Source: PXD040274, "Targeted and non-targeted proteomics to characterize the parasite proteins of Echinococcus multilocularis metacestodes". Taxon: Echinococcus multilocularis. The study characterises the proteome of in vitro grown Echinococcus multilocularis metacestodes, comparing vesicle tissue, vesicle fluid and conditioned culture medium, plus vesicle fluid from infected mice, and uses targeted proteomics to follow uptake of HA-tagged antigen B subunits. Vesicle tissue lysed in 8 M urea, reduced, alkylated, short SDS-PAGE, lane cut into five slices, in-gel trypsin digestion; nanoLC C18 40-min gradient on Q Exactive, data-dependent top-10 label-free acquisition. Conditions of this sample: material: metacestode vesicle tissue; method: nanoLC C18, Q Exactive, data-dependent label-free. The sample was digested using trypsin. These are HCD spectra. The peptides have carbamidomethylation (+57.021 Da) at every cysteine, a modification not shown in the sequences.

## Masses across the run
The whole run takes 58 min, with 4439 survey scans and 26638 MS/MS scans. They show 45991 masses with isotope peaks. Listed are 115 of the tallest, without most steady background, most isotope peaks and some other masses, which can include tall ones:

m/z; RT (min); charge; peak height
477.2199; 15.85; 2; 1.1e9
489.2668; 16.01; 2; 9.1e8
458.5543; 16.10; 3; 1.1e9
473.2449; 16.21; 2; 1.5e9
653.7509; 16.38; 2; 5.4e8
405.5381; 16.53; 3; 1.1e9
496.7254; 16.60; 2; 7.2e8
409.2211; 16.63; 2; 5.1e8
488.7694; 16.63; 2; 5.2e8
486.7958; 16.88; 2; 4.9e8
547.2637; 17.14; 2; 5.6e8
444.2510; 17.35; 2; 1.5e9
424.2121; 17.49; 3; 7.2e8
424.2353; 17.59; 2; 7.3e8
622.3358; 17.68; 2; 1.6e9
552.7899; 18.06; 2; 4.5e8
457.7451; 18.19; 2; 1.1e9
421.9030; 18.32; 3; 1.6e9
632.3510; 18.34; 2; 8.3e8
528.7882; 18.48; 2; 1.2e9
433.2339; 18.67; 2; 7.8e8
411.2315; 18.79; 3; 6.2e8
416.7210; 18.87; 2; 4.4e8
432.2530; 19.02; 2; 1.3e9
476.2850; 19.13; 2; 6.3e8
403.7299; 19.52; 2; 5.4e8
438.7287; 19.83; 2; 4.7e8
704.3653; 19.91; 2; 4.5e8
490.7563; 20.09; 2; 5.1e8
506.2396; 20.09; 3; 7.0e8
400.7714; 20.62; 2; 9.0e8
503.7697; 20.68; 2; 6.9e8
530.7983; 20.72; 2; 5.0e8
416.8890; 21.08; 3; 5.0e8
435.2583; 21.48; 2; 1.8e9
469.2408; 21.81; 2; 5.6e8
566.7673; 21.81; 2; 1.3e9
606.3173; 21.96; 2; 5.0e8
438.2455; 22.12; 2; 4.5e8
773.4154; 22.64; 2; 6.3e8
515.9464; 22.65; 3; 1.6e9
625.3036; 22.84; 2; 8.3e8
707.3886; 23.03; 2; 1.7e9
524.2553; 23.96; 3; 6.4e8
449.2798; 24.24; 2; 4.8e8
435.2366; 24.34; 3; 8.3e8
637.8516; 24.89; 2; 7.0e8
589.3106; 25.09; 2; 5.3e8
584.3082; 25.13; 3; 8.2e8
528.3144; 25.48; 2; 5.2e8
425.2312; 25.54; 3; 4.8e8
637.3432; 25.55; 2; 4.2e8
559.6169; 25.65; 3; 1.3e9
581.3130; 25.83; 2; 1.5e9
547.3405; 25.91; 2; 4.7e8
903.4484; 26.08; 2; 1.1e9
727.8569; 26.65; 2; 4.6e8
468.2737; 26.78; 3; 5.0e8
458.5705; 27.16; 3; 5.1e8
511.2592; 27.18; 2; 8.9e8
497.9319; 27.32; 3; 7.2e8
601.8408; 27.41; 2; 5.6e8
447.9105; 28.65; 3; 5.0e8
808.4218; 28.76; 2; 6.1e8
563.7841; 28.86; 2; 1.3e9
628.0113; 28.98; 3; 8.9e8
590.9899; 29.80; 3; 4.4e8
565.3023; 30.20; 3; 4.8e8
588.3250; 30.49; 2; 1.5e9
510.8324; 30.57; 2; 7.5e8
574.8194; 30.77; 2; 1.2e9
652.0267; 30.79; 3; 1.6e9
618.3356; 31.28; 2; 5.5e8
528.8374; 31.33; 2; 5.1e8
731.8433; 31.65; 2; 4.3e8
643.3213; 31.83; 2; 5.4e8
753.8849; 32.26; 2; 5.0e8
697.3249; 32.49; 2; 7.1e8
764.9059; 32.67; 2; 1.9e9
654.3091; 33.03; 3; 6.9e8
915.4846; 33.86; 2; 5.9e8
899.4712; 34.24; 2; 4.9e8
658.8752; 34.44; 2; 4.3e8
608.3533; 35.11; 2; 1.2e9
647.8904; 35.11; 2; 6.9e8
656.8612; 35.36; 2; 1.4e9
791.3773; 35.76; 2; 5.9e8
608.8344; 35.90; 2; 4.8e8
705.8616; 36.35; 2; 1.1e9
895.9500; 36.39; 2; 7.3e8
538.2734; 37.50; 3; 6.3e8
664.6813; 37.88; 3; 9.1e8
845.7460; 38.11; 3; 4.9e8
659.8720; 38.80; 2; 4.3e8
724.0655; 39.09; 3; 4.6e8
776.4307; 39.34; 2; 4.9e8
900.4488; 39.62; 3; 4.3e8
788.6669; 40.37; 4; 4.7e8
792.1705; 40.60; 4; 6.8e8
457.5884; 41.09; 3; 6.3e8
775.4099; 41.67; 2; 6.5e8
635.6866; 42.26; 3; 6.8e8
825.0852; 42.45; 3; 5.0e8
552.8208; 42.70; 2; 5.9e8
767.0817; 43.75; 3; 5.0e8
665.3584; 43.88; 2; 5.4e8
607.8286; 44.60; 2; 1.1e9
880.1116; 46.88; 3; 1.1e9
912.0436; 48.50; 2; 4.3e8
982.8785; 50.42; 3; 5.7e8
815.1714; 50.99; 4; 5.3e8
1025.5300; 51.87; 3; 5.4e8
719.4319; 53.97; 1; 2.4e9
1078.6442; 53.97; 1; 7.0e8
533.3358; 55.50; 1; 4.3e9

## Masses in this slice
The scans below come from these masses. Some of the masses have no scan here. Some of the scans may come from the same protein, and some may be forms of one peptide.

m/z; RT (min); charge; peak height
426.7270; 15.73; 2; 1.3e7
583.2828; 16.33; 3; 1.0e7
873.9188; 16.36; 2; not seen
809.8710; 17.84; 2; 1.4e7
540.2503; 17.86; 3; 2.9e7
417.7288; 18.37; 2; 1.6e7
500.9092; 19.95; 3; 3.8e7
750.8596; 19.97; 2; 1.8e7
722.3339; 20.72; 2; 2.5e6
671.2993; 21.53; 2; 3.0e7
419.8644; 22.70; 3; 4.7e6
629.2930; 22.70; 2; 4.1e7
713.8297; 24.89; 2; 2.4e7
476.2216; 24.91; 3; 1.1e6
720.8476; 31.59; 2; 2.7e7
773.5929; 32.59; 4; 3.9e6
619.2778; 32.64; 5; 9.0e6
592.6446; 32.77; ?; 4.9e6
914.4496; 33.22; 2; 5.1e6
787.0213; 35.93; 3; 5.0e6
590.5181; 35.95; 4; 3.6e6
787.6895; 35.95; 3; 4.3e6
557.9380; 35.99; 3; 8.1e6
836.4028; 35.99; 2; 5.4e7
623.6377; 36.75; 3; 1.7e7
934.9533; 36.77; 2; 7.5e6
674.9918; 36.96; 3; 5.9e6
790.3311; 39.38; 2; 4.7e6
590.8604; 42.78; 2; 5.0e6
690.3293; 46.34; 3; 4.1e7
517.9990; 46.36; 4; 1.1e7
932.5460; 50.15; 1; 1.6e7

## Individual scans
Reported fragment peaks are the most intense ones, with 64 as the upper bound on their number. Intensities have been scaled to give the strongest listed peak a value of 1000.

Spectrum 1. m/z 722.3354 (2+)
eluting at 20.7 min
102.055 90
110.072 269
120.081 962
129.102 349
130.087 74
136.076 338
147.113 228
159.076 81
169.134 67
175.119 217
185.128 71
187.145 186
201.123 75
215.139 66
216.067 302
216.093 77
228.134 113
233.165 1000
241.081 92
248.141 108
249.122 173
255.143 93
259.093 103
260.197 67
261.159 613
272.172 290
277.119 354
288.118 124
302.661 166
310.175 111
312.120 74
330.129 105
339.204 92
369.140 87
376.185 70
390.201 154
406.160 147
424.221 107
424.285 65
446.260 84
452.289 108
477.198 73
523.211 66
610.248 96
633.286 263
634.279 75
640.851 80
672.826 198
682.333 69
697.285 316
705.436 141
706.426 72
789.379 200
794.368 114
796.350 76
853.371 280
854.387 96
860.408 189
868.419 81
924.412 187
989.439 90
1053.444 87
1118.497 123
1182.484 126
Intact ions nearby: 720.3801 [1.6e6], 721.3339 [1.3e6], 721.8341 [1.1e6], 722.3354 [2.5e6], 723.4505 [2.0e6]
Assigned peaks:
immonium E 102.06
immonium F 120.08
y1-H2O 129.10
y1-NH3 130.09
y1 147.11
int AGV 228.13
a2 233.17
b2 261.16
int EEA-H2O 312.12
int EEA 330.13
y3 376.19
b3 390.20
int FEE 406.16
int FEEA 477.20
y4 523.21
y5 610.25
y6-CH4SO 633.29
y6 697.29
y7 796.35
y8 853.37
y9-CH4SO 860.41
y9 924.41
y10 1053.44
y11-CH4SO 1118.50
b11 1182.48
Match: IFEEAGVSSM(+15.99)DNK as its M+1 isotope (0.90)
Source protein: N ethylmaleimide sensitive factor attachment (EmuJ_000906800, A0A068YA79)

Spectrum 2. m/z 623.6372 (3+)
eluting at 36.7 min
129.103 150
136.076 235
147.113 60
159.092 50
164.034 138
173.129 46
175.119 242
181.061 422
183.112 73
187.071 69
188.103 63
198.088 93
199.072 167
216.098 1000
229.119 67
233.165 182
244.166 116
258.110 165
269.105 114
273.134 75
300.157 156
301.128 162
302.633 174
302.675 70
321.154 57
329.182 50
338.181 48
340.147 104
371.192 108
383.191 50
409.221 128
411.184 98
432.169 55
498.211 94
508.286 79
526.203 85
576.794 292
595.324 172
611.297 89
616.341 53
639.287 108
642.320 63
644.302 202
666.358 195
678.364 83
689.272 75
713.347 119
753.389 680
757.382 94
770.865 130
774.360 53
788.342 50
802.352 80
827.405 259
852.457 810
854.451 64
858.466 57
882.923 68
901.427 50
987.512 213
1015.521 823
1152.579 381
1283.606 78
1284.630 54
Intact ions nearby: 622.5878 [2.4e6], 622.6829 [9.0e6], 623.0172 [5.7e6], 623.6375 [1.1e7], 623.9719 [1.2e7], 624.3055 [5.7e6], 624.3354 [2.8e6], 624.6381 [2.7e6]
Assigned peaks:
immonium Y 136.08
y1 175.12
int DA 187.07
a2 188.10
b2-H2O 198.09
b2-NH3 199.07
b2 216.10
int LD 229.12
int DAA 258.11
int MH 269.11
int HY-CO 273.13
int LDA 300.16
int HY 301.13
y2-NH3 321.15
b3 329.18
y2 338.18
int AMH 340.15
int LDAA 371.19
y3 409.22
int AAMH 411.18
int MHY 432.17
y4 508.29
y10++ 576.79
y5 595.32
y11++ 642.32
y6 666.36
y13++ 713.35
y7 753.39
y14++ 770.87
y15++ 827.41
y8 852.46
y16-NH3++ 882.92
y9 1015.52
y10 1152.58
Match: SQLDAAMHYVSASVAYR (0.99)
Source protein: N ethylmaleimide sensitive factor attachment (EmuJ_000906800, A0A068YA79)

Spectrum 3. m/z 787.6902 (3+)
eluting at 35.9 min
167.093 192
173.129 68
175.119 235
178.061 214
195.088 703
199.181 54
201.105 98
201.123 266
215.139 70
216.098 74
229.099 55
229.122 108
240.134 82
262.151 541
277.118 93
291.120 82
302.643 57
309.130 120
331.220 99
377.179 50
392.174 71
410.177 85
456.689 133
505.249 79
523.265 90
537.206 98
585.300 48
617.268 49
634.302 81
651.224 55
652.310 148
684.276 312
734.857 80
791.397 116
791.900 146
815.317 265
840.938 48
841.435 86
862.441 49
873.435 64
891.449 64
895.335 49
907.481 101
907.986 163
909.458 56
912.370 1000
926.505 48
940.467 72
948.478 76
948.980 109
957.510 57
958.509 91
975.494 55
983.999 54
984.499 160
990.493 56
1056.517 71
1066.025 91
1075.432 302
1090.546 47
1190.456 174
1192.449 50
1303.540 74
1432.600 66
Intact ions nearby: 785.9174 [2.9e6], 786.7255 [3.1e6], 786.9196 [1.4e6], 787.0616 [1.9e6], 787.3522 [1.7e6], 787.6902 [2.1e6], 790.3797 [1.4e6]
Assigned peaks:
a2 167.09
y1 175.12
b2 195.09
int PM-CO 201.11
int TL 215.14
int NT 216.10
int PM 229.10
y2 262.15
int FE 277.12
b3-H2O 291.12
b3 309.13
y3 377.18
b4-H2O 392.17
b4 410.18
y7++ 456.69
b5-H2O 505.25
b5 523.27
y4 537.21
b10++ 585.30
b6-H2O 634.30
int PMFCD 651.22
b6 652.31
y5 684.28
y6 815.32
y7-NH3 895.34
b8-H2O 909.46
y7 912.37
b9 1056.52
y8 1075.43
y9 1190.46
y10 1303.54
y11 1432.60
Match: GHNTLEKFELDYPMFCDSR as its M+2 isotope (0.99)
Source protein: N ethylmaleimide sensitive factor attachment (EmuJ_000906800, A0A068YA79)

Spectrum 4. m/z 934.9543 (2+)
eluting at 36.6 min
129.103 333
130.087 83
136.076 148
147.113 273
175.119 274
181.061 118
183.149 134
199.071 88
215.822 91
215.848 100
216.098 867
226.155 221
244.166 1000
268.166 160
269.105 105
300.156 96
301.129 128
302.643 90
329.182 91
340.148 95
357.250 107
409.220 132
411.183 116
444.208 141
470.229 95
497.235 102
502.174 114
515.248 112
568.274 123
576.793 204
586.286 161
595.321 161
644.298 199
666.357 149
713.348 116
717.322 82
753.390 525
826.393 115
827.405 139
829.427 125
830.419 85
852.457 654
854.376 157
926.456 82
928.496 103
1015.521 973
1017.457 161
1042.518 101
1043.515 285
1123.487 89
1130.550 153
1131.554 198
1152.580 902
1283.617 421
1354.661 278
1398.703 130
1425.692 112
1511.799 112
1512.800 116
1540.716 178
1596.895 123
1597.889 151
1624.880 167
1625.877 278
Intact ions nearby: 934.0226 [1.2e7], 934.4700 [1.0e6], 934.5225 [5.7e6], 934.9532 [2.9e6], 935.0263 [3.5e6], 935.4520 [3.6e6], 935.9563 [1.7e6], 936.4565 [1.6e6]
Same neutral mass as scan 2, at another charge and at about the same time. Recurring here: scan 2's y6, y7, y8, y9, y10, y10++, y13++ and y15++.
Assigned peaks:
immonium Y 136.08
y1 175.12
b2-NH3 199.07
b2 216.10
int MH 269.11
int LDA 300.16
int HY 301.13
b3 329.18
y3 409.22
int AAMH 411.18
b4 444.21
b5-H2O 497.24
b5 515.25
b6-H2O 568.27
y10++ 576.79
b6 586.29
y5 595.32
y6 666.36
y13++ 713.35
b7 717.32
y7 753.39
a8 826.39
y15++ 827.41
y8 852.46
b8 854.38
y9 1015.52
b9 1017.46
y10 1152.58
y11 1283.62
y12 1354.66
y13 1425.69
y14 1540.72
Match: SQLDAAMHYVSASVAYR (0.99)
Source protein: N ethylmaleimide sensitive factor attachment (EmuJ_000906800, A0A068YA79)

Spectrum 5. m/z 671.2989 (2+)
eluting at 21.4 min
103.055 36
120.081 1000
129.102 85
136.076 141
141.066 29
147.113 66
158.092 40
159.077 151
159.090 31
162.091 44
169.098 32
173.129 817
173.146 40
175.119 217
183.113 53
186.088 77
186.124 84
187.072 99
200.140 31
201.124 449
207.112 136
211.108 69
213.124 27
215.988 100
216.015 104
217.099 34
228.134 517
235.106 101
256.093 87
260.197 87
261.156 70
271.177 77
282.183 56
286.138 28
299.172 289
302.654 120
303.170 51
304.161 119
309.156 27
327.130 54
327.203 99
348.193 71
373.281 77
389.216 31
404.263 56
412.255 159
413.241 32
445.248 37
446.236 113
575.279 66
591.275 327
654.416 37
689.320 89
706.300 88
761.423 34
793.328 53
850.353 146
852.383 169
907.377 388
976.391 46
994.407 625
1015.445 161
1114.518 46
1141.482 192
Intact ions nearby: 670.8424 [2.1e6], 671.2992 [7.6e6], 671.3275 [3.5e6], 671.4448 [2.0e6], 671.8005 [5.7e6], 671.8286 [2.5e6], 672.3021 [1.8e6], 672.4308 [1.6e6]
Assigned peaks:
immonium F 120.08
int GT-H2O 141.07
y1-NH3 158.09
int GT 159.08
a2 173.13
y1 175.12
b2-H2O 183.11
b2 201.12
int FS-CO 207.11
int FS-H2O 217.10
int FS 235.11
y2 304.16
b3 348.19
y5 591.28
y6 706.30
y7 793.33
y8 850.35
y9 907.38
y10-H2O 976.39
y10 994.41
y11 1141.48
Match: SLFSGGSDGTEER (0.99)
Source protein: N ethylmaleimide sensitive factor attachment (EmuJ_000906800, A0A068YA79)
Further peaks fit a co-eluting peptide: INVYYNEGQGGK (2+), giving y1 147.11, b2 228.13, y3 261.16, b3 327.20, y4 389.22, y5 446.24, y6 575.28, y7 689.32, y8 852.38, y9 1015.45, y10 1114.52

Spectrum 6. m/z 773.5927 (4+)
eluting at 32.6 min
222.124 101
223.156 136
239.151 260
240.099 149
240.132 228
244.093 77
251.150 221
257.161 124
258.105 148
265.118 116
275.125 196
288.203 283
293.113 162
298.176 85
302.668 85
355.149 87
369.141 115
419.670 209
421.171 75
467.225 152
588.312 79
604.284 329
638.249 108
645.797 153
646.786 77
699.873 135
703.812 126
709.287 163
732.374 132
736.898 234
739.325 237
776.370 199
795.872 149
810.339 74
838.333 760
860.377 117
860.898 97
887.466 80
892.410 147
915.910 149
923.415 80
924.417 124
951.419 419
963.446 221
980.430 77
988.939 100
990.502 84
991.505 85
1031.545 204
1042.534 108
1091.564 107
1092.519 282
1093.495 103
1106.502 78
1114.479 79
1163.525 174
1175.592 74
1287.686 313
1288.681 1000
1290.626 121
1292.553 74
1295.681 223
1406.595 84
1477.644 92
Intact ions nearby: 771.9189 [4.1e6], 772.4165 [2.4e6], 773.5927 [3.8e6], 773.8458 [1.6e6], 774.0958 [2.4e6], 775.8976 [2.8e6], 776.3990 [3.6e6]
Assigned peaks:
int NE 244.09
int YE-CO 265.12
b2 275.13
int YE 293.11
b6++ 355.15
b7++ 419.67
int YEQ 421.17
y3 467.23
y4 604.28
b5 638.25
y10++ 646.79
y11++ 703.81
b6 709.29
y5 732.37
y12++ 739.33
y13++ 795.87
a7 810.34
b7 838.33
y14++ 860.38
y6 892.41
y15-NH3++ 915.91
a8 923.42
y15++ 924.42
b8 951.42
y7 963.45
y16-NH3++ 980.43
y16++ 988.94
b9 1114.48
y9 1163.53
y10 1292.55
y11 1406.60
y12 1477.64
Match: HHMTMAEIYEQELANEAEACKHYER as its M+1 isotope (0.99)
Source protein: N ethylmaleimide sensitive factor attachment (EmuJ_000906800, A0A068YA79)

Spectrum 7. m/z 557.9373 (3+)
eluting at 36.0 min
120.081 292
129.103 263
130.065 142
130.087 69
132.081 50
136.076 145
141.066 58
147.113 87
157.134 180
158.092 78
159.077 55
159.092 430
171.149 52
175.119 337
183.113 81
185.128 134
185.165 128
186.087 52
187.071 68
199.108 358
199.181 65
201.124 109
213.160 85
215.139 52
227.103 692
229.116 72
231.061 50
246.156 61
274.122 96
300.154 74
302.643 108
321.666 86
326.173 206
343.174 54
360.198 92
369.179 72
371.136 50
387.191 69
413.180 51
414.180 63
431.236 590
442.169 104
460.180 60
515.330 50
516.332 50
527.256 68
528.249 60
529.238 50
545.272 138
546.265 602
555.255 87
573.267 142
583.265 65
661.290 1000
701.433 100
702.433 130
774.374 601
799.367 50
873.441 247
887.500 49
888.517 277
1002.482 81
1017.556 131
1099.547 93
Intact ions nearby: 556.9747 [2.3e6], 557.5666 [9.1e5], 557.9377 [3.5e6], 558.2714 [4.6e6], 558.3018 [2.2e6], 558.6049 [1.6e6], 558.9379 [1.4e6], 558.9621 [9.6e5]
Assigned peaks:
a2 157.13
y1-NH3 158.09
int AD-CO 159.08
immonium W 159.09
y1 175.12
b2 185.13
int VL-CO 185.17
int AN 186.09
int AD 187.07
int PE-CO 199.11
int VL 213.16
int PE 227.10
int DD 231.06
y2 246.16
b3 300.15
int PEV 326.17
y3-NH3 343.17
y3 360.20
b4-H2O 369.18
b4 387.19
int WPE 413.18
y4 431.24
int ADSW 460.18
y5-H2O 528.25
y5-NH3 529.24
a5 545.27
y5 546.27
b5-H2O 555.26
b5 573.27
y6 661.29
y7 774.37
b7 799.37
y8 873.44
y9 1002.48
y10 1099.55
Match: IADSWPEVLDDANAR (0.99)
Source protein: L-threonine 3-dehydrogenase, mitochondrial (EmuJ_000511900, A0A068Y017)

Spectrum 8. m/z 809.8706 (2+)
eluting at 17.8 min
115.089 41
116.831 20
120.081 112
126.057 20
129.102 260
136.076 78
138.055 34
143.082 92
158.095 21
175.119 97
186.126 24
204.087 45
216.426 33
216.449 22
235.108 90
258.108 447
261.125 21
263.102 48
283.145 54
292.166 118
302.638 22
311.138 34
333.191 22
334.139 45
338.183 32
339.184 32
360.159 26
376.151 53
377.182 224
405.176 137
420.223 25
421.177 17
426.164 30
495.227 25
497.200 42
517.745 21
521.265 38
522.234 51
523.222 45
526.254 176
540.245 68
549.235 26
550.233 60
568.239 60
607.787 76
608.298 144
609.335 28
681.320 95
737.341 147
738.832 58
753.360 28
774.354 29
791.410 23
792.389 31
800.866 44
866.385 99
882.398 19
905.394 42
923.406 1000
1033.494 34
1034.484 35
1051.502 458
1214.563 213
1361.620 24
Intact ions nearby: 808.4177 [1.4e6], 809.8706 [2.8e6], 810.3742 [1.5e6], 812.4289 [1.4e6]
Assigned peaks:
a2 115.09
immonium F 120.08
immonium Y 136.08
b2 143.08
y1-NH3 158.10
y1 175.12
int DF-CO 235.11
b3 258.11
int DF 263.10
int FY-CO 283.15
int YK 292.17
int FY 311.14
y3 333.19
int ADF 334.14
b7++ 377.18
b4 405.18
y4 420.22
int DFY 426.16
int ADFY 497.20
y10-NH3++ 517.75
y5 521.27
y10++ 526.25
a5 540.25
b5-H2O 550.23
b5 568.24
y11++ 607.79
y6 608.30
y12++ 681.32
y7 737.34
y13++ 738.83
b7 753.36
y14++ 774.35
precursor-H2O++ 800.87
y8 866.39
b8 882.40
y9-H2O 905.39
y9 923.41
y10-H2O 1033.49
y10 1051.50
y11 1214.56
Match: AADFYKGEESTSSAR (0.99)
Source protein: N ethylmaleimide sensitive factor attachment (EmuJ_000906800, A0A068YA79)

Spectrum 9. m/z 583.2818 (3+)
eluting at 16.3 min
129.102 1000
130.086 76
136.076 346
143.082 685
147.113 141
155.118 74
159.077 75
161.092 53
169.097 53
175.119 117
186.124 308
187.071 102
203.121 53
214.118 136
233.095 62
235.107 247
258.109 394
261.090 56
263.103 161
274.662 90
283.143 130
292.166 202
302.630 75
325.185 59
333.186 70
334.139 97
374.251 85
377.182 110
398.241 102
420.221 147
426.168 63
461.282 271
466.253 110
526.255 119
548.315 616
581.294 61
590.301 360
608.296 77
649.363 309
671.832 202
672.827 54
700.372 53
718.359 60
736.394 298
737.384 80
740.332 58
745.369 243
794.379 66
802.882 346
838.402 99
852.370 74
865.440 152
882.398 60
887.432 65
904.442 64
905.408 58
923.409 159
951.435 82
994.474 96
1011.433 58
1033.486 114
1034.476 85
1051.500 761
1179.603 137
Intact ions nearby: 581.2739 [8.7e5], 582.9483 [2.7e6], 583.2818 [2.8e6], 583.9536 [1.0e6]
Assigned peaks:
y1-H2O 129.10
y1-NH3 130.09
immonium Y 136.08
b2 143.08
y1 147.11
int SA 159.08
int KG 186.12
int AD 187.07
int DF-CO 235.11
b3 258.11
int DF 263.10
y5++ 274.66
int YK 292.17
y6++ 325.19
int ADF 334.14
y3 374.25
b7++ 377.18
int DFY 426.17
y4 461.28
y10++ 526.26
y5 548.32
y11-H2O++ 581.29
y11++ 590.30
y6 649.36
y12++ 671.83
y7 736.39
y13++ 745.37
y14++ 802.88
y15++ 838.40
y8 865.44
b8 882.40
y9 994.47
b9 1011.43
y10-H2O 1033.49
y10-NH3 1034.48
y10 1051.50
y11 1179.60
Match: AADFYKGEESTSSARK as its M+1 isotope (0.99)
Source protein: N ethylmaleimide sensitive factor attachment (EmuJ_000906800, A0A068YA79)

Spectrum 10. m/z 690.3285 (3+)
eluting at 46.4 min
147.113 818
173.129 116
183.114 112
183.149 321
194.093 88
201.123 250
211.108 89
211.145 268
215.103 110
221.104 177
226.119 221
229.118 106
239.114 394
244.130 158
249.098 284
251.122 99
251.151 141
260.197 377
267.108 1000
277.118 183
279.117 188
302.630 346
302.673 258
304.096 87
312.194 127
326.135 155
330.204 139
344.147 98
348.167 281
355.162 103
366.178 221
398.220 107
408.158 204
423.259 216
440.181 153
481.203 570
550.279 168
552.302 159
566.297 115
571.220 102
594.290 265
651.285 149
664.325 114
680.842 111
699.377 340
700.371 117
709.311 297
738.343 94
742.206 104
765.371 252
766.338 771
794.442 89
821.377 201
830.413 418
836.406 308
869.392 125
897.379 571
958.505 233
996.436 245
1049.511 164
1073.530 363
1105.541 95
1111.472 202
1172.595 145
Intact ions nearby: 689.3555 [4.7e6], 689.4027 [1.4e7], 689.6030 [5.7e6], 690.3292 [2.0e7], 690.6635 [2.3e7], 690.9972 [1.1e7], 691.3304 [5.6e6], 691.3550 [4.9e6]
Assigned peaks:
y1 147.11
int EV-CO 201.12
int EV-H2O 211.11
int VD 215.10
int EV 229.12
a2 239.11
int DK 244.13
b2-H2O 249.10
int MF-CO 251.12
y2 260.20
b2 267.11
int FE 277.12
int MF 279.12
int DGM 304.10
int EVD-H2O 326.14
int EVD 344.15
b3-H2O 348.17
b6++ 355.16
b3 366.18
int MFE 408.16
y3 423.26
b8-H2O++ 440.18
b4 481.20
y4 552.30
a5 566.30
int MFEY 571.22
b5 594.29
y11++ 680.84
y5 699.38
b6 709.31
y12++ 738.34
b7 766.34
y6 830.41
b8 897.38
y7 958.51
b9 996.44
y8 1073.53
b10 1111.47
y9 1172.60
Match: HEVDIDGMVDKMFEYLK (0.99)
Source protein: L-threonine 3-dehydrogenase, mitochondrial (EmuJ_000511900, A0A068Y017)

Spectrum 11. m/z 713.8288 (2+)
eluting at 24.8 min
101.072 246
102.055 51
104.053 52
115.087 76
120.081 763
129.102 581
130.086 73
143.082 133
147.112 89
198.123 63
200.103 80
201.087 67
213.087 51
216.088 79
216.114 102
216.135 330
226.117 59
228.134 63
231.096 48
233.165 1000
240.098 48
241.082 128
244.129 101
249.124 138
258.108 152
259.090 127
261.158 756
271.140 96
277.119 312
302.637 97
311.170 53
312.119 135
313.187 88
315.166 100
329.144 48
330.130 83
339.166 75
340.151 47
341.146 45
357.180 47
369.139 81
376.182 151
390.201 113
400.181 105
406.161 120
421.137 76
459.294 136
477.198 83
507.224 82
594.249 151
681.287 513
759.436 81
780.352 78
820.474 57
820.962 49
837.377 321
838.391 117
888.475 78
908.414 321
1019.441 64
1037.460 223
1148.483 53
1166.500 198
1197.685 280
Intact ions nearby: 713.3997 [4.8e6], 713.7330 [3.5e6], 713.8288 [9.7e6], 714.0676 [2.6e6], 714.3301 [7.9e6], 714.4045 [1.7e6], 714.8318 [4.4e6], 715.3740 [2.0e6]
Assigned peaks:
immonium E 102.06
immonium M 104.05
immonium F 120.08
y1-H2O 129.10
y1-NH3 130.09
y1 147.11
int EA 201.09
int AGV 228.13
int EE-CO 231.10
a2 233.17
int EAG-H2O 240.10
int EE-H2O 241.08
y2-NH3 244.13
int FE-CO 249.12
int EAG 258.11
int EE 259.09
b2 261.16
int FE 277.12
int EEA-H2O 312.12
int AGVS 315.17
int EEA 330.13
y6++ 341.15
y3 376.18
b3 390.20
int FEE 406.16
int SSMD 421.14
int FEEA 477.20
y4 507.22
y5 594.25
y6 681.29
y7 780.35
y8 837.38
y9 908.41
y10-H2O 1019.44
y10 1037.46
b11-H2O 1148.48
b11 1166.50
Match: IFEEAGVSSMDNK (0.99)
Source protein: N ethylmaleimide sensitive factor attachment (EmuJ_000906800, A0A068YA79)

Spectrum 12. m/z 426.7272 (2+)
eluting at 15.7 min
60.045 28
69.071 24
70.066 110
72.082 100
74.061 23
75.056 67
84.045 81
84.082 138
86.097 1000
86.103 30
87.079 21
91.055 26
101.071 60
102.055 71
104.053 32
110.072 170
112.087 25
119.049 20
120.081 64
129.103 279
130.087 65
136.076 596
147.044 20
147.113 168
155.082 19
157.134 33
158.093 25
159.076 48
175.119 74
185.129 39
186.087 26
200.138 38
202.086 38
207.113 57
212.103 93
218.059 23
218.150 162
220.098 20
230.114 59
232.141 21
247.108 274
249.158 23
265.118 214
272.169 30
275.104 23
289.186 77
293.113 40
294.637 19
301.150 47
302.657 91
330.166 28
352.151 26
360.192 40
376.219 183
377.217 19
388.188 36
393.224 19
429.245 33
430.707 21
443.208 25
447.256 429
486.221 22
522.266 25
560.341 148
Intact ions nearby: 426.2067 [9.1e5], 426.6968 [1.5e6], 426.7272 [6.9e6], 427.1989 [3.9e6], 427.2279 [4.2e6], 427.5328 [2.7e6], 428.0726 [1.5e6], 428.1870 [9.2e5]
Assigned peaks:
immonium S 60.05
immonium E-H2O 84.05
immonium K-NH3 84.08
immonium L/I 86.10
a1 102.06
y1-H2O 129.10
y1-NH3 130.09
immonium Y 136.08
y1 147.11
int IA-CO 157.13
int AS 159.08
int IA 185.13
y2-H2O 200.14
int ASA-H2O 212.10
y2 218.15
int ASA 230.11
a2 265.12
b2-H2O 275.10
y3 289.19
b2 293.11
int ASAA 301.15
y4 376.22
b3-H2O 388.19
y5-H2O 429.25
y5 447.26
y6 560.34
Match: EYIASAAK (0.99)
Source protein: N ethylmaleimide sensitive factor attachment (EmuJ_000906800, A0A068YA79)

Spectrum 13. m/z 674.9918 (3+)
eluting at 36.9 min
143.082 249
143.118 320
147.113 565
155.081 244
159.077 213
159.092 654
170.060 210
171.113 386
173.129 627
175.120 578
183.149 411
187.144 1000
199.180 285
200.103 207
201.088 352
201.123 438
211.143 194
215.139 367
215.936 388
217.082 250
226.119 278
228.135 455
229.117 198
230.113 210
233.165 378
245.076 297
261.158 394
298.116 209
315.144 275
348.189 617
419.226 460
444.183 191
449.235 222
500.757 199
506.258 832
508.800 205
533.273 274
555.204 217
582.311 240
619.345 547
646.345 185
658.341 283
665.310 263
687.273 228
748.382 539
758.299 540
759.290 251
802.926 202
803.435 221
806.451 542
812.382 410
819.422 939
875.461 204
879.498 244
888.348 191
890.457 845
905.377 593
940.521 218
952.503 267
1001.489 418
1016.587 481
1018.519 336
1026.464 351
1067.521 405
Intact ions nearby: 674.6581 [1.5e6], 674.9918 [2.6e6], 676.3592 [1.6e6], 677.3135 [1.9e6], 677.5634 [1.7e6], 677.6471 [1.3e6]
Assigned peaks:
int AA 143.08
y1 147.11
int SA 159.08
immonium W 159.09
int LS-CO 173.13
int QA 200.10
int EA 201.09
int LS 201.12
int VQ 228.14
y2 261.16
b2-NH3 298.12
b2 315.14
y3 348.19
y4 419.23
b3 444.18
y10-H2O++ 500.76
y5 506.26
y6 619.35
b6 687.27
y7 748.38
y8 819.42
b8-NH3 888.35
y9 890.46
b8 905.38
y10-NH3 1001.49
y10 1018.52
Match: WQEAGDAFVQAAELSASNK as its M+1 isotope (0.99)
Source protein: N ethylmaleimide sensitive factor attachment (EmuJ_000906800, A0A068YA79)

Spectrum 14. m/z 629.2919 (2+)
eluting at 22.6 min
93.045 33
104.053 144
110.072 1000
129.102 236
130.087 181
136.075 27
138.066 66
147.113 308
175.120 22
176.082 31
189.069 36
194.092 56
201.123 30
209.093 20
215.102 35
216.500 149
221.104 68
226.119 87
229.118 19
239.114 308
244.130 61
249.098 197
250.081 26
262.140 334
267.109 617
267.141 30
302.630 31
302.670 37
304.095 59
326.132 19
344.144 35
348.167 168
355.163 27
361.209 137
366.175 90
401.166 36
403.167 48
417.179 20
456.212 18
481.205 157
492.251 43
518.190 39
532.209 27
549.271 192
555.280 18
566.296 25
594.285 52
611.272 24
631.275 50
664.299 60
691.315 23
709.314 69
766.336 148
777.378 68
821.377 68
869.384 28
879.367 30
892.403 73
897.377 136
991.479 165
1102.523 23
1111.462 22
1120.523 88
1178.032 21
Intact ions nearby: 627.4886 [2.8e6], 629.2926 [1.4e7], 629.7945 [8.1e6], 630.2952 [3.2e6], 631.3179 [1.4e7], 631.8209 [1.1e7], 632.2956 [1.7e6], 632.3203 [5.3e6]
Relative to scan 10, the neutral mass is about 811.39 Da lighter. Shared peaks include scan 10's b4, b5, b6, b6++, b7, b8, b10 and y1. Moved by the same mass: scan 10's y8 to 262.14 (y2 here), y9 to 361.21 (y3 here).
Assigned peaks:
immonium M 104.05
immonium H 110.07
y1-H2O 129.10
y1-NH3 130.09
y1 147.11
int GM 189.07
int EV-CO 201.12
int VD 215.10
int EV 229.12
a2 239.11
y2-H2O 244.13
b2-H2O 249.10
y2 262.14
b2 267.11
int DGM 304.10
int EVD-H2O 326.13
int EVD 344.14
b3-H2O 348.17
b6++ 355.16
y3 361.21
b3 366.18
int DIDG 401.17
int DGMV 403.17
int IDGM 417.18
b4 481.21
y4 492.25
y5 549.27
a5 566.30
b5 594.29
y6 664.30
b6-H2O 691.32
b6 709.31
b7 766.34
y7 777.38
a8 869.38
b8-H2O 879.37
y8 892.40
b8 897.38
y9 991.48
y10-H2O 1102.52
b10 1111.46
y10 1120.52
Match: HEVDIDGMVDK (0.99)
Source protein: L-threonine 3-dehydrogenase, mitochondrial (EmuJ_000511900, A0A068Y017)

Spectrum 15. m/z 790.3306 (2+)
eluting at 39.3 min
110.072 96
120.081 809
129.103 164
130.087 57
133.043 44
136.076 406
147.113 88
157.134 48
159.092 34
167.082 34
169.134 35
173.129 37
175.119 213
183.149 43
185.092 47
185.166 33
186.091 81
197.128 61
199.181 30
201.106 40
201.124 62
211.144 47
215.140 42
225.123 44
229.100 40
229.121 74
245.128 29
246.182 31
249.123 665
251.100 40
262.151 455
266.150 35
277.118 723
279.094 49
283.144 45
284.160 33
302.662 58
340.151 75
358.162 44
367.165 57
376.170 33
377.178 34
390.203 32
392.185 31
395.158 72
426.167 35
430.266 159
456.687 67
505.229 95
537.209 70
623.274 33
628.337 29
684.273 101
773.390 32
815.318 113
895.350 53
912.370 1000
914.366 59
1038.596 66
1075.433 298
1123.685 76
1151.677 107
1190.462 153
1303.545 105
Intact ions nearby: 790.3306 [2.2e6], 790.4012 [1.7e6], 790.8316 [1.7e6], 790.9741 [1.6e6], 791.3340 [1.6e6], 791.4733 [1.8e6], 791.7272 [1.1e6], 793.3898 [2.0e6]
Assigned peaks:
immonium F 120.08
immonium C(cam) 133.04
immonium Y 136.08
y1 175.12
int PM-CO 201.11
int PM 229.10
y2-NH3 245.13
a2 249.12
y2 262.15
b2 277.12
int ELD-H2O 340.15
int ELD 358.16
int PMF 376.17
y3 377.18
b3 390.20
int LDY 392.19
y7++ 456.69
b4 505.23
y4 537.21
y5 684.27
y6 815.32
y7-NH3 895.35
y7 912.37
y8 1075.43
y9 1190.46
y10 1303.55
Match: FELDYPMFCDSR (0.99)
Source protein: N ethylmaleimide sensitive factor attachment (EmuJ_000906800, A0A068YA79)

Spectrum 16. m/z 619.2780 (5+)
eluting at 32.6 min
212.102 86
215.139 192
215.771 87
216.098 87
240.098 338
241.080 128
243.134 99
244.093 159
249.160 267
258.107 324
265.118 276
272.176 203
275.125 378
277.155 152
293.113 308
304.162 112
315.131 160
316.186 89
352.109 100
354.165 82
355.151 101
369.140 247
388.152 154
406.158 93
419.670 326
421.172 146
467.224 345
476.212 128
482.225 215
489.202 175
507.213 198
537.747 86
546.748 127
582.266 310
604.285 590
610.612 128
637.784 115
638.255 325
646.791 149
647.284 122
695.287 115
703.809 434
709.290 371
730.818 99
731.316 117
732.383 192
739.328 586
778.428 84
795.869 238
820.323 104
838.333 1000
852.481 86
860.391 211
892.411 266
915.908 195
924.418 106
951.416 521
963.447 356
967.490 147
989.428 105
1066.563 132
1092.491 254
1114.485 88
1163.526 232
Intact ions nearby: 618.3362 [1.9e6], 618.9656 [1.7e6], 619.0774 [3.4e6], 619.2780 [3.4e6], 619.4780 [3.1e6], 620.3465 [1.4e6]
Assigned peaks:
int EI-CO 215.14
int NE-CO 216.10
int EQ-H2O 240.10
int EI 243.13
int NE 244.09
int IY-CO 249.16
int EQ 258.11
int YE-CO 265.12
b2 275.13
int IY 277.16
int YE 293.11
y2 304.16
int ANE 315.13
b6++ 355.15
b3-H2O 388.15
b7++ 419.67
int YEQ 421.17
y3 467.22
b8++ 476.21
y7++ 482.23
b4-H2O 489.20
b4 507.21
y8-H2O++ 537.75
y8++ 546.75
y9++ 582.27
y4 604.29
y10-H2O++ 637.78
b5 638.26
y10++ 646.79
y11++ 703.81
b6 709.29
y12-NH3++ 730.82
y12-NH3++ isotope 731.32
y5 732.38
y12++ 739.33
y13++ 795.87
b7-H2O 820.32
b7 838.33
y14++ 860.39
y6 892.41
y15-NH3++ 915.91
y15++ 924.42
b8 951.42
y7 963.45
y8 1092.49
b9 1114.49
y9 1163.53
Match: HHMTMAEIYEQELANEAEACKHYER as its M+2 isotope (0.99)
Source protein: N ethylmaleimide sensitive factor attachment (EmuJ_000906800, A0A068YA79)

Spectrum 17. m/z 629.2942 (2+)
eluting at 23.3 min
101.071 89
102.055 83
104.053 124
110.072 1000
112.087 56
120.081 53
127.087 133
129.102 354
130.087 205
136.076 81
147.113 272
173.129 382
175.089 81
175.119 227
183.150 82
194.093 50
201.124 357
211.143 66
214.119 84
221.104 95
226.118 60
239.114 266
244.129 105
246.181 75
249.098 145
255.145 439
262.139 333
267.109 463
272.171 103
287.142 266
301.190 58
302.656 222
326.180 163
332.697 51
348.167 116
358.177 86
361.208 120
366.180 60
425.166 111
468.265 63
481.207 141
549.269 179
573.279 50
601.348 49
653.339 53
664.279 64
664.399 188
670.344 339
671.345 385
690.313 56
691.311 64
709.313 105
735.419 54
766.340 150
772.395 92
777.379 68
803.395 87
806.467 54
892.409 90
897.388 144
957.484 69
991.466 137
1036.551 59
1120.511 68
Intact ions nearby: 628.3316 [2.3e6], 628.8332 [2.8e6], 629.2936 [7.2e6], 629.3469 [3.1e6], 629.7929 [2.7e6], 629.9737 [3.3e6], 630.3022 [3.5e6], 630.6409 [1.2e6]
The same precursor as scan 14. The peaks in common include scan 14's y1, y2, y3, y5, y7, y8, y9 and y10.
Assigned peaks:
immonium E 102.06
immonium M 104.05
immonium H 110.07
y1-H2O 129.10
y1-NH3 130.09
y1 147.11
a2 239.11
y2-H2O 244.13
b2-H2O 249.10
y2 262.14
b2 267.11
b3-H2O 348.17
y3 361.21
b3 366.18
b4 481.21
y5 549.27
b6-H2O 691.31
b6 709.31
b7 766.34
y7 777.38
y8 892.41
b8 897.39
y9 991.47
y10 1120.51
Match: HEVDIDGMVDK (0.99)
Source protein: L-threonine 3-dehydrogenase, mitochondrial (EmuJ_000511900, A0A068Y017)

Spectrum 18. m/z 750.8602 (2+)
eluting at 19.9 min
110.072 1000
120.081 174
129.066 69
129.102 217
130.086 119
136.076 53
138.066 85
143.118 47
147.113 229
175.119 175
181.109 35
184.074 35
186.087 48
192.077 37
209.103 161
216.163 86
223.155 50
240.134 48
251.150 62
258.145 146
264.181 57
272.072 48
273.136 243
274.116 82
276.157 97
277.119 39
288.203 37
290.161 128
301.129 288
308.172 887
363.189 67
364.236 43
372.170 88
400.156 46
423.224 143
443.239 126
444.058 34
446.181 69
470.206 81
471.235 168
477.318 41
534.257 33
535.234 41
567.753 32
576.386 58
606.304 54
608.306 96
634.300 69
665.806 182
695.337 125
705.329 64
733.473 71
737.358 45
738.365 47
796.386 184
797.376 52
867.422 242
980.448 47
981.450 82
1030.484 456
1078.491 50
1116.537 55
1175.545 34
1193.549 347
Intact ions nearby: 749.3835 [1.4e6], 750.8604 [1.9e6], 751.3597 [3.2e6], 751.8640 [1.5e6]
Assigned peaks:
immonium H 110.07
immonium F 120.08
y1-H2O 129.10
y1-NH3 130.09
immonium Y 136.08
a2 143.12
y1 147.11
int AH-CO 181.11
int GQ 186.09
int AH 209.10
y2-H2O 258.15
int HY-CO 273.14
y2 276.16
int FE 277.12
b3-H2O 290.16
int HY 301.13
b3 308.17
int AHY 372.17
y3 423.22
a4 443.24
b4 471.24
y4-NH3 534.26
int AHYY 535.23
a5 606.30
y5 608.31
b5 634.30
y11++ 665.81
y6 695.34
y7 796.39
y8 867.42
y9 1030.48
b10 1078.49
y10-H2O 1175.55
y10 1193.55
Match: VAHYYATSGQFEK (0.99)
Source protein: N ethylmaleimide sensitive factor attachment (EmuJ_000906800, A0A068YA79)

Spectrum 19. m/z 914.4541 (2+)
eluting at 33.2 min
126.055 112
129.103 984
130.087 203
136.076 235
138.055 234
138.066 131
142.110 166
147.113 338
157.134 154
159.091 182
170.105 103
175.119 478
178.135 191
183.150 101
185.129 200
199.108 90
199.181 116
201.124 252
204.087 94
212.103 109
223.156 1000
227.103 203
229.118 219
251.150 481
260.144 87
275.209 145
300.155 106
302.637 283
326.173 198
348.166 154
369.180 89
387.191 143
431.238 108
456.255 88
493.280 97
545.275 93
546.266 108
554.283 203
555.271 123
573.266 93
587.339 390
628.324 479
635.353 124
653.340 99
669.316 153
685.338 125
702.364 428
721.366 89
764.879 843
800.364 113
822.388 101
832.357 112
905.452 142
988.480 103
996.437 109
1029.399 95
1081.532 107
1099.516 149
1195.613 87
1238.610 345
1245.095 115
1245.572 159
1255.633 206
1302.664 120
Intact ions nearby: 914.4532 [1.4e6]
Relative to scan 7, the neutral mass is about 156.10 Da heavier. Recurring here: that scan's b2, b3, b4, b5 and y1. Shifted by that mass: scan 7's y4 to 587.34 (y5 here), y5 to 702.36 (y6 here), y10 to 1255.63 (y11 here).
Assigned peaks:
a2 157.13
immonium W 159.09
y1 175.12
b2 185.13
b3 300.16
int PEV 326.17
b4-H2O 369.18
b4 387.19
a5 545.28
int PEVLD 554.28
b5 573.27
y5 587.34
y11++ 628.32
y6-NH3 685.34
y6 702.36
y12++ 721.37
y13++ 764.88
y7-NH3 800.36
y14++ 822.39
precursor-H2O++ 905.45
y11-NH3 1238.61
y11 1255.63
Match: IADSWPEVLDDANARR (0.90)
Source protein: L-threonine 3-dehydrogenase, mitochondrial (EmuJ_000511900, A0A068Y017)

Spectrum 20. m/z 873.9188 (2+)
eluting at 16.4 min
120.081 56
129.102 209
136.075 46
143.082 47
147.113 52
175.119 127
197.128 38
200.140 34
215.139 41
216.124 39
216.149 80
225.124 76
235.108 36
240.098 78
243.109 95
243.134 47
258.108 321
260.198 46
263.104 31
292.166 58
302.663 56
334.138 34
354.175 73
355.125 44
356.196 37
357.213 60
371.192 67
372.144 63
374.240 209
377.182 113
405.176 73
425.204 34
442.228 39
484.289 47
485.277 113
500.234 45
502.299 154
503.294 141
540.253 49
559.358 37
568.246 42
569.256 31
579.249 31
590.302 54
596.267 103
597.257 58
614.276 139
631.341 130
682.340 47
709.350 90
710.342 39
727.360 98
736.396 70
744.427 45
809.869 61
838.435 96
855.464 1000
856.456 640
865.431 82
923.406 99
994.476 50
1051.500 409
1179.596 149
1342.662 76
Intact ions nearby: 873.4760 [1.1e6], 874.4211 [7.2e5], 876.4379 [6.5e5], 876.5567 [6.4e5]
Compared with scan 8, this peptide measures about 128.10 Da heavier. The peaks in common include that scan's b2, b3, b4 and b5. Moved by the same mass: that scan's y6 to 736.40 (y7 here), y7 to 865.43 (y8 here), y8 to 994.48 (y9 here), y9 to 1051.50 (y10 here), y10 to 1179.60 (y11 here).
Assigned peaks:
immonium F 120.08
y1-H2O 129.10
immonium Y 136.08
b2 143.08
y1 147.11
b3-H2O 240.10
b3 258.11
int ADF 334.14
a4 377.18
b4 405.18
b5 568.25
y11++ 590.30
y7 736.40
y8 865.43
y9 994.48
y10 1051.50
y11 1179.60
y12 1342.66
Match: AADFYKGEESTSSARK (0.99)
Source protein: N ethylmaleimide sensitive factor attachment (EmuJ_000906800, A0A068YA79)

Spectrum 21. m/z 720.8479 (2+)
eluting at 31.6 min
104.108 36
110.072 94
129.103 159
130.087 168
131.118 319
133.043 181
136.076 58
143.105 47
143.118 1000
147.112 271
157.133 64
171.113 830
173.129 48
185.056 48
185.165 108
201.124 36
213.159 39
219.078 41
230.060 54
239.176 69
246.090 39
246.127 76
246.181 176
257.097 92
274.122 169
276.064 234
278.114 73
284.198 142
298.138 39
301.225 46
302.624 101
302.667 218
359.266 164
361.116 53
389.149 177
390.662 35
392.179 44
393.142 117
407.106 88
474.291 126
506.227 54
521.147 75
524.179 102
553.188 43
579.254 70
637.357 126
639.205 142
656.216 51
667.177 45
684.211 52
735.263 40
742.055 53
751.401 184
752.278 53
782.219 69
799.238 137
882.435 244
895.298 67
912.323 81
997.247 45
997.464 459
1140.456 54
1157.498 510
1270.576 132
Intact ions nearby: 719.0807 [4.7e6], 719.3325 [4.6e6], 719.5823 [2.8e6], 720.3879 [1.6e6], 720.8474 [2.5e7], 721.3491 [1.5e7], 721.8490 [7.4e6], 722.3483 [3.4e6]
Assigned peaks:
y1-H2O 129.10
y1-NH3 130.09
immonium C(cam) 133.04
immonium Y 136.08
a2 143.12
y1 147.11
b2 171.11
int VI-CO 185.17
int VI 213.16
int MN 246.09
int IC-CO 246.13
y2 246.18
int IC 274.12
int CD 276.06
int NY 278.11
b3 284.20
y3 359.27
int DMN 361.12
int ICD 389.15
int YDI 392.18
int NYD 393.14
int CDM 407.11
y4 474.29
int NYDI 506.23
int CDMN 521.15
int DMNY 524.18
y9++ 579.25
y5 637.36
y6 751.40
y7 882.44
y8 997.46
y9-NH3 1140.46
y9 1157.50
y10 1270.58
Match: AVICDMNYDIVK (0.99)
Source protein: N ethylmaleimide sensitive factor attachment (EmuJ_000906800, A0A068YA79)

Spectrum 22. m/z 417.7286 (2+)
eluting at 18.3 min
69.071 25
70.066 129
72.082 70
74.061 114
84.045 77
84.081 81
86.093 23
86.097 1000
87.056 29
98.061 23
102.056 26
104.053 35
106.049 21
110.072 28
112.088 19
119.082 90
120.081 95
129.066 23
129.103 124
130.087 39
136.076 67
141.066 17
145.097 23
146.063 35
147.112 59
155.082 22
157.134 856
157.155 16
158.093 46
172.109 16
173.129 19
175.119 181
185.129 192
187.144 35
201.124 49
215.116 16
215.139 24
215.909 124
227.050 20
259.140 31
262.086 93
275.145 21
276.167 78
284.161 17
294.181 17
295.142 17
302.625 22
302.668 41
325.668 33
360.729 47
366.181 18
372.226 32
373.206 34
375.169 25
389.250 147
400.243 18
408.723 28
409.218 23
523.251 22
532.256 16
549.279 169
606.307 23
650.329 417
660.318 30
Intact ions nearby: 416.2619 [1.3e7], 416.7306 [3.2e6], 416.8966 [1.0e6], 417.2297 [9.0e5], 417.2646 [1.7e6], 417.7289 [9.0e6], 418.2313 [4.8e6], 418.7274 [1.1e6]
Assigned peaks:
immonium T 74.06
immonium L/I 86.10
immonium R-NH3 112.09
a2 157.13
y1-NH3 158.09
y1 175.12
b2 185.13
int IT-CO 187.14
int IT 215.14
y2-NH3 259.14
int TC 262.09
y4++ 275.15
y2 276.17
y5++ 325.67
y3-NH3 372.23
y6-H2O++ 373.21
int ITC 375.17
y3 389.25
precursor-H2O++ 408.72
precursor-NH3++ 409.22
y4-NH3 532.26
y4 549.28
y5 650.33
Match: AITCLTR (0.99)
Source protein: N ethylmaleimide sensitive factor attachment (EmuJ_000906800, A0A068YA79)

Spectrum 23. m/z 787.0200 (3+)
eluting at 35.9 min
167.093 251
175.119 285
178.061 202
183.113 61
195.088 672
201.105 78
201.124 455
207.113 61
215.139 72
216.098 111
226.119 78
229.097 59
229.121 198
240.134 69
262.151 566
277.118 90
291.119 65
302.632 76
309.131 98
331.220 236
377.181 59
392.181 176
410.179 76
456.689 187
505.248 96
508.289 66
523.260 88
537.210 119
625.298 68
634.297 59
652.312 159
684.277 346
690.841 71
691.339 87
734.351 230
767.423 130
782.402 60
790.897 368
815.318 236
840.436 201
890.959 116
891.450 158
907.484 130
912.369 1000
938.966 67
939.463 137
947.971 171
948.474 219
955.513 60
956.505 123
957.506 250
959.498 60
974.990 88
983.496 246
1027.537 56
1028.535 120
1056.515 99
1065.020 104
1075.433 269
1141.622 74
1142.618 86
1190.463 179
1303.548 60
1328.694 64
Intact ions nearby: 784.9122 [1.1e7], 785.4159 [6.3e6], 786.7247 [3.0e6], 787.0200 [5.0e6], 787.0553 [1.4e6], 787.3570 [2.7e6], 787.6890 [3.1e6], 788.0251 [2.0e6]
Relative to scan 15, this peptide measures about 779.39 Da heavier. Recurring here: that scan's y4, y5, y6, y7, y7++, y8, y9 and y10. Shifted by that mass: scan 15's b2 to 1056.52 (b9 here).
Assigned peaks:
a2 167.09
y1 175.12
b2 195.09
int LD-CO 201.12
int TL 215.14
int NT 216.10
int LD 229.12
y2 262.15
int FE 277.12
b3-H2O 291.12
b3 309.13
y3 377.18
int LDY 392.18
b4 410.18
y7++ 456.69
b5-H2O 505.25
b5 523.26
y4 537.21
b6-H2O 634.30
b6 652.31
y5 684.28
y6 815.32
y7 912.37
b9 1056.52
y8 1075.43
y9 1190.46
y10 1303.55
Match: GHNTLEKFELDYPMFCDSR (0.99)
Source protein: N ethylmaleimide sensitive factor attachment (EmuJ_000906800, A0A068YA79)

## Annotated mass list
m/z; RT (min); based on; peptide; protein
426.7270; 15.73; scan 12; EYIASAAK; N ethylmaleimide sensitive factor attachment (A0A068YA79)
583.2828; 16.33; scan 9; AADFYKGEESTSSARK as its M+1 isotope; N ethylmaleimide sensitive factor attachment (A0A068YA79)
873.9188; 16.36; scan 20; AADFYKGEESTSSARK; N ethylmaleimide sensitive factor attachment (A0A068YA79)
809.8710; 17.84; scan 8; AADFYKGEESTSSAR; N ethylmaleimide sensitive factor attachment (A0A068YA79)
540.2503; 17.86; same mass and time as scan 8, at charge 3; AADFYKGEESTSSAR; N ethylmaleimide sensitive factor attachment (A0A068YA79)
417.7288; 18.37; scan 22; AITCLTR; N ethylmaleimide sensitive factor attachment (A0A068YA79)
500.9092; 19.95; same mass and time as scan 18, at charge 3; VAHYYATSGQFEK; N ethylmaleimide sensitive factor attachment (A0A068YA79)
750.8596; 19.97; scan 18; VAHYYATSGQFEK; N ethylmaleimide sensitive factor attachment (A0A068YA79)
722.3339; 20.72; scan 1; IFEEAGVSSM(+15.99)DNK as its M+1 isotope; N ethylmaleimide sensitive factor attachment (A0A068YA79)
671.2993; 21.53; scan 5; SLFSGGSDGTEER; N ethylmaleimide sensitive factor attachment (A0A068YA79)
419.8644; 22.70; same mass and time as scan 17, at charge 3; HEVDIDGMVDK; L-threonine 3-dehydrogenase, mitochondrial (A0A068Y017)
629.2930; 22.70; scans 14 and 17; HEVDIDGMVDK; L-threonine 3-dehydrogenase, mitochondrial (A0A068Y017)
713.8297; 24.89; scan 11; IFEEAGVSSMDNK; N ethylmaleimide sensitive factor attachment (A0A068YA79)
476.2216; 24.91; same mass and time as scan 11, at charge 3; IFEEAGVSSMDNK; N ethylmaleimide sensitive factor attachment (A0A068YA79)
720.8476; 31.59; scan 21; AVICDMNYDIVK; N ethylmaleimide sensitive factor attachment (A0A068YA79)
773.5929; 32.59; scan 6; HHMTMAEIYEQELANEAEACKHYER as its M+1 isotope; N ethylmaleimide sensitive factor attachment (A0A068YA79)
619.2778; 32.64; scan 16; HHMTMAEIYEQELANEAEACKHYER as its M+2 isotope; N ethylmaleimide sensitive factor attachment (A0A068YA79)
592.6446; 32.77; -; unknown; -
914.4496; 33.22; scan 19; IADSWPEVLDDANARR; L-threonine 3-dehydrogenase, mitochondrial (A0A068Y017)
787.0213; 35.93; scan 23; GHNTLEKFELDYPMFCDSR; N ethylmaleimide sensitive factor attachment (A0A068YA79)
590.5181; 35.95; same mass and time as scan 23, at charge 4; GHNTLEKFELDYPMFCDSR; N ethylmaleimide sensitive factor attachment (A0A068YA79)
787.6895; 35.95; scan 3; GHNTLEKFELDYPMFCDSR as its M+2 isotope; N ethylmaleimide sensitive factor attachment (A0A068YA79)
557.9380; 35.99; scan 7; IADSWPEVLDDANAR; L-threonine 3-dehydrogenase, mitochondrial (A0A068Y017)
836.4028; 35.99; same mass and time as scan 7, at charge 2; IADSWPEVLDDANAR; L-threonine 3-dehydrogenase, mitochondrial (A0A068Y017)
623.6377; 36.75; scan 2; SQLDAAMHYVSASVAYR; N ethylmaleimide sensitive factor attachment (A0A068YA79)
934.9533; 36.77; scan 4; SQLDAAMHYVSASVAYR; N ethylmaleimide sensitive factor attachment (A0A068YA79)
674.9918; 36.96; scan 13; WQEAGDAFVQAAELSASNK as its M+1 isotope; N ethylmaleimide sensitive factor attachment (A0A068YA79)
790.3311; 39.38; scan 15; FELDYPMFCDSR; N ethylmaleimide sensitive factor attachment (A0A068YA79)
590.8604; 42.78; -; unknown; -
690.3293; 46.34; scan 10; HEVDIDGMVDKMFEYLK; L-threonine 3-dehydrogenase, mitochondrial (A0A068Y017)
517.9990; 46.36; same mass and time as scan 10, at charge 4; HEVDIDGMVDKMFEYLK; L-threonine 3-dehydrogenase, mitochondrial (A0A068Y017)
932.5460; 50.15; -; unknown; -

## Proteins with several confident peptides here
- Scans 1, 2, 3, 4, 5, 6, 8, 9, 11, 12, 13, 15, 16, 18, 20, 21, 22 and 23: 13 peptides of N ethylmaleimide sensitive factor attachment (EmuJ_000906800, A0A068YA79). These scans cover residues 10-17, 26-38, 55-90, 97-103, 120-160, 165-177, 181-193 and 206-236 of its 291 residues.
- Scans 7, 10, 14, 17 and 19: 4 peptides of L-threonine 3-dehydrogenase, mitochondrial (EmuJ_000511900, A0A068Y017). These scans cover residues 321-336 and 342-358 of its 362 residues.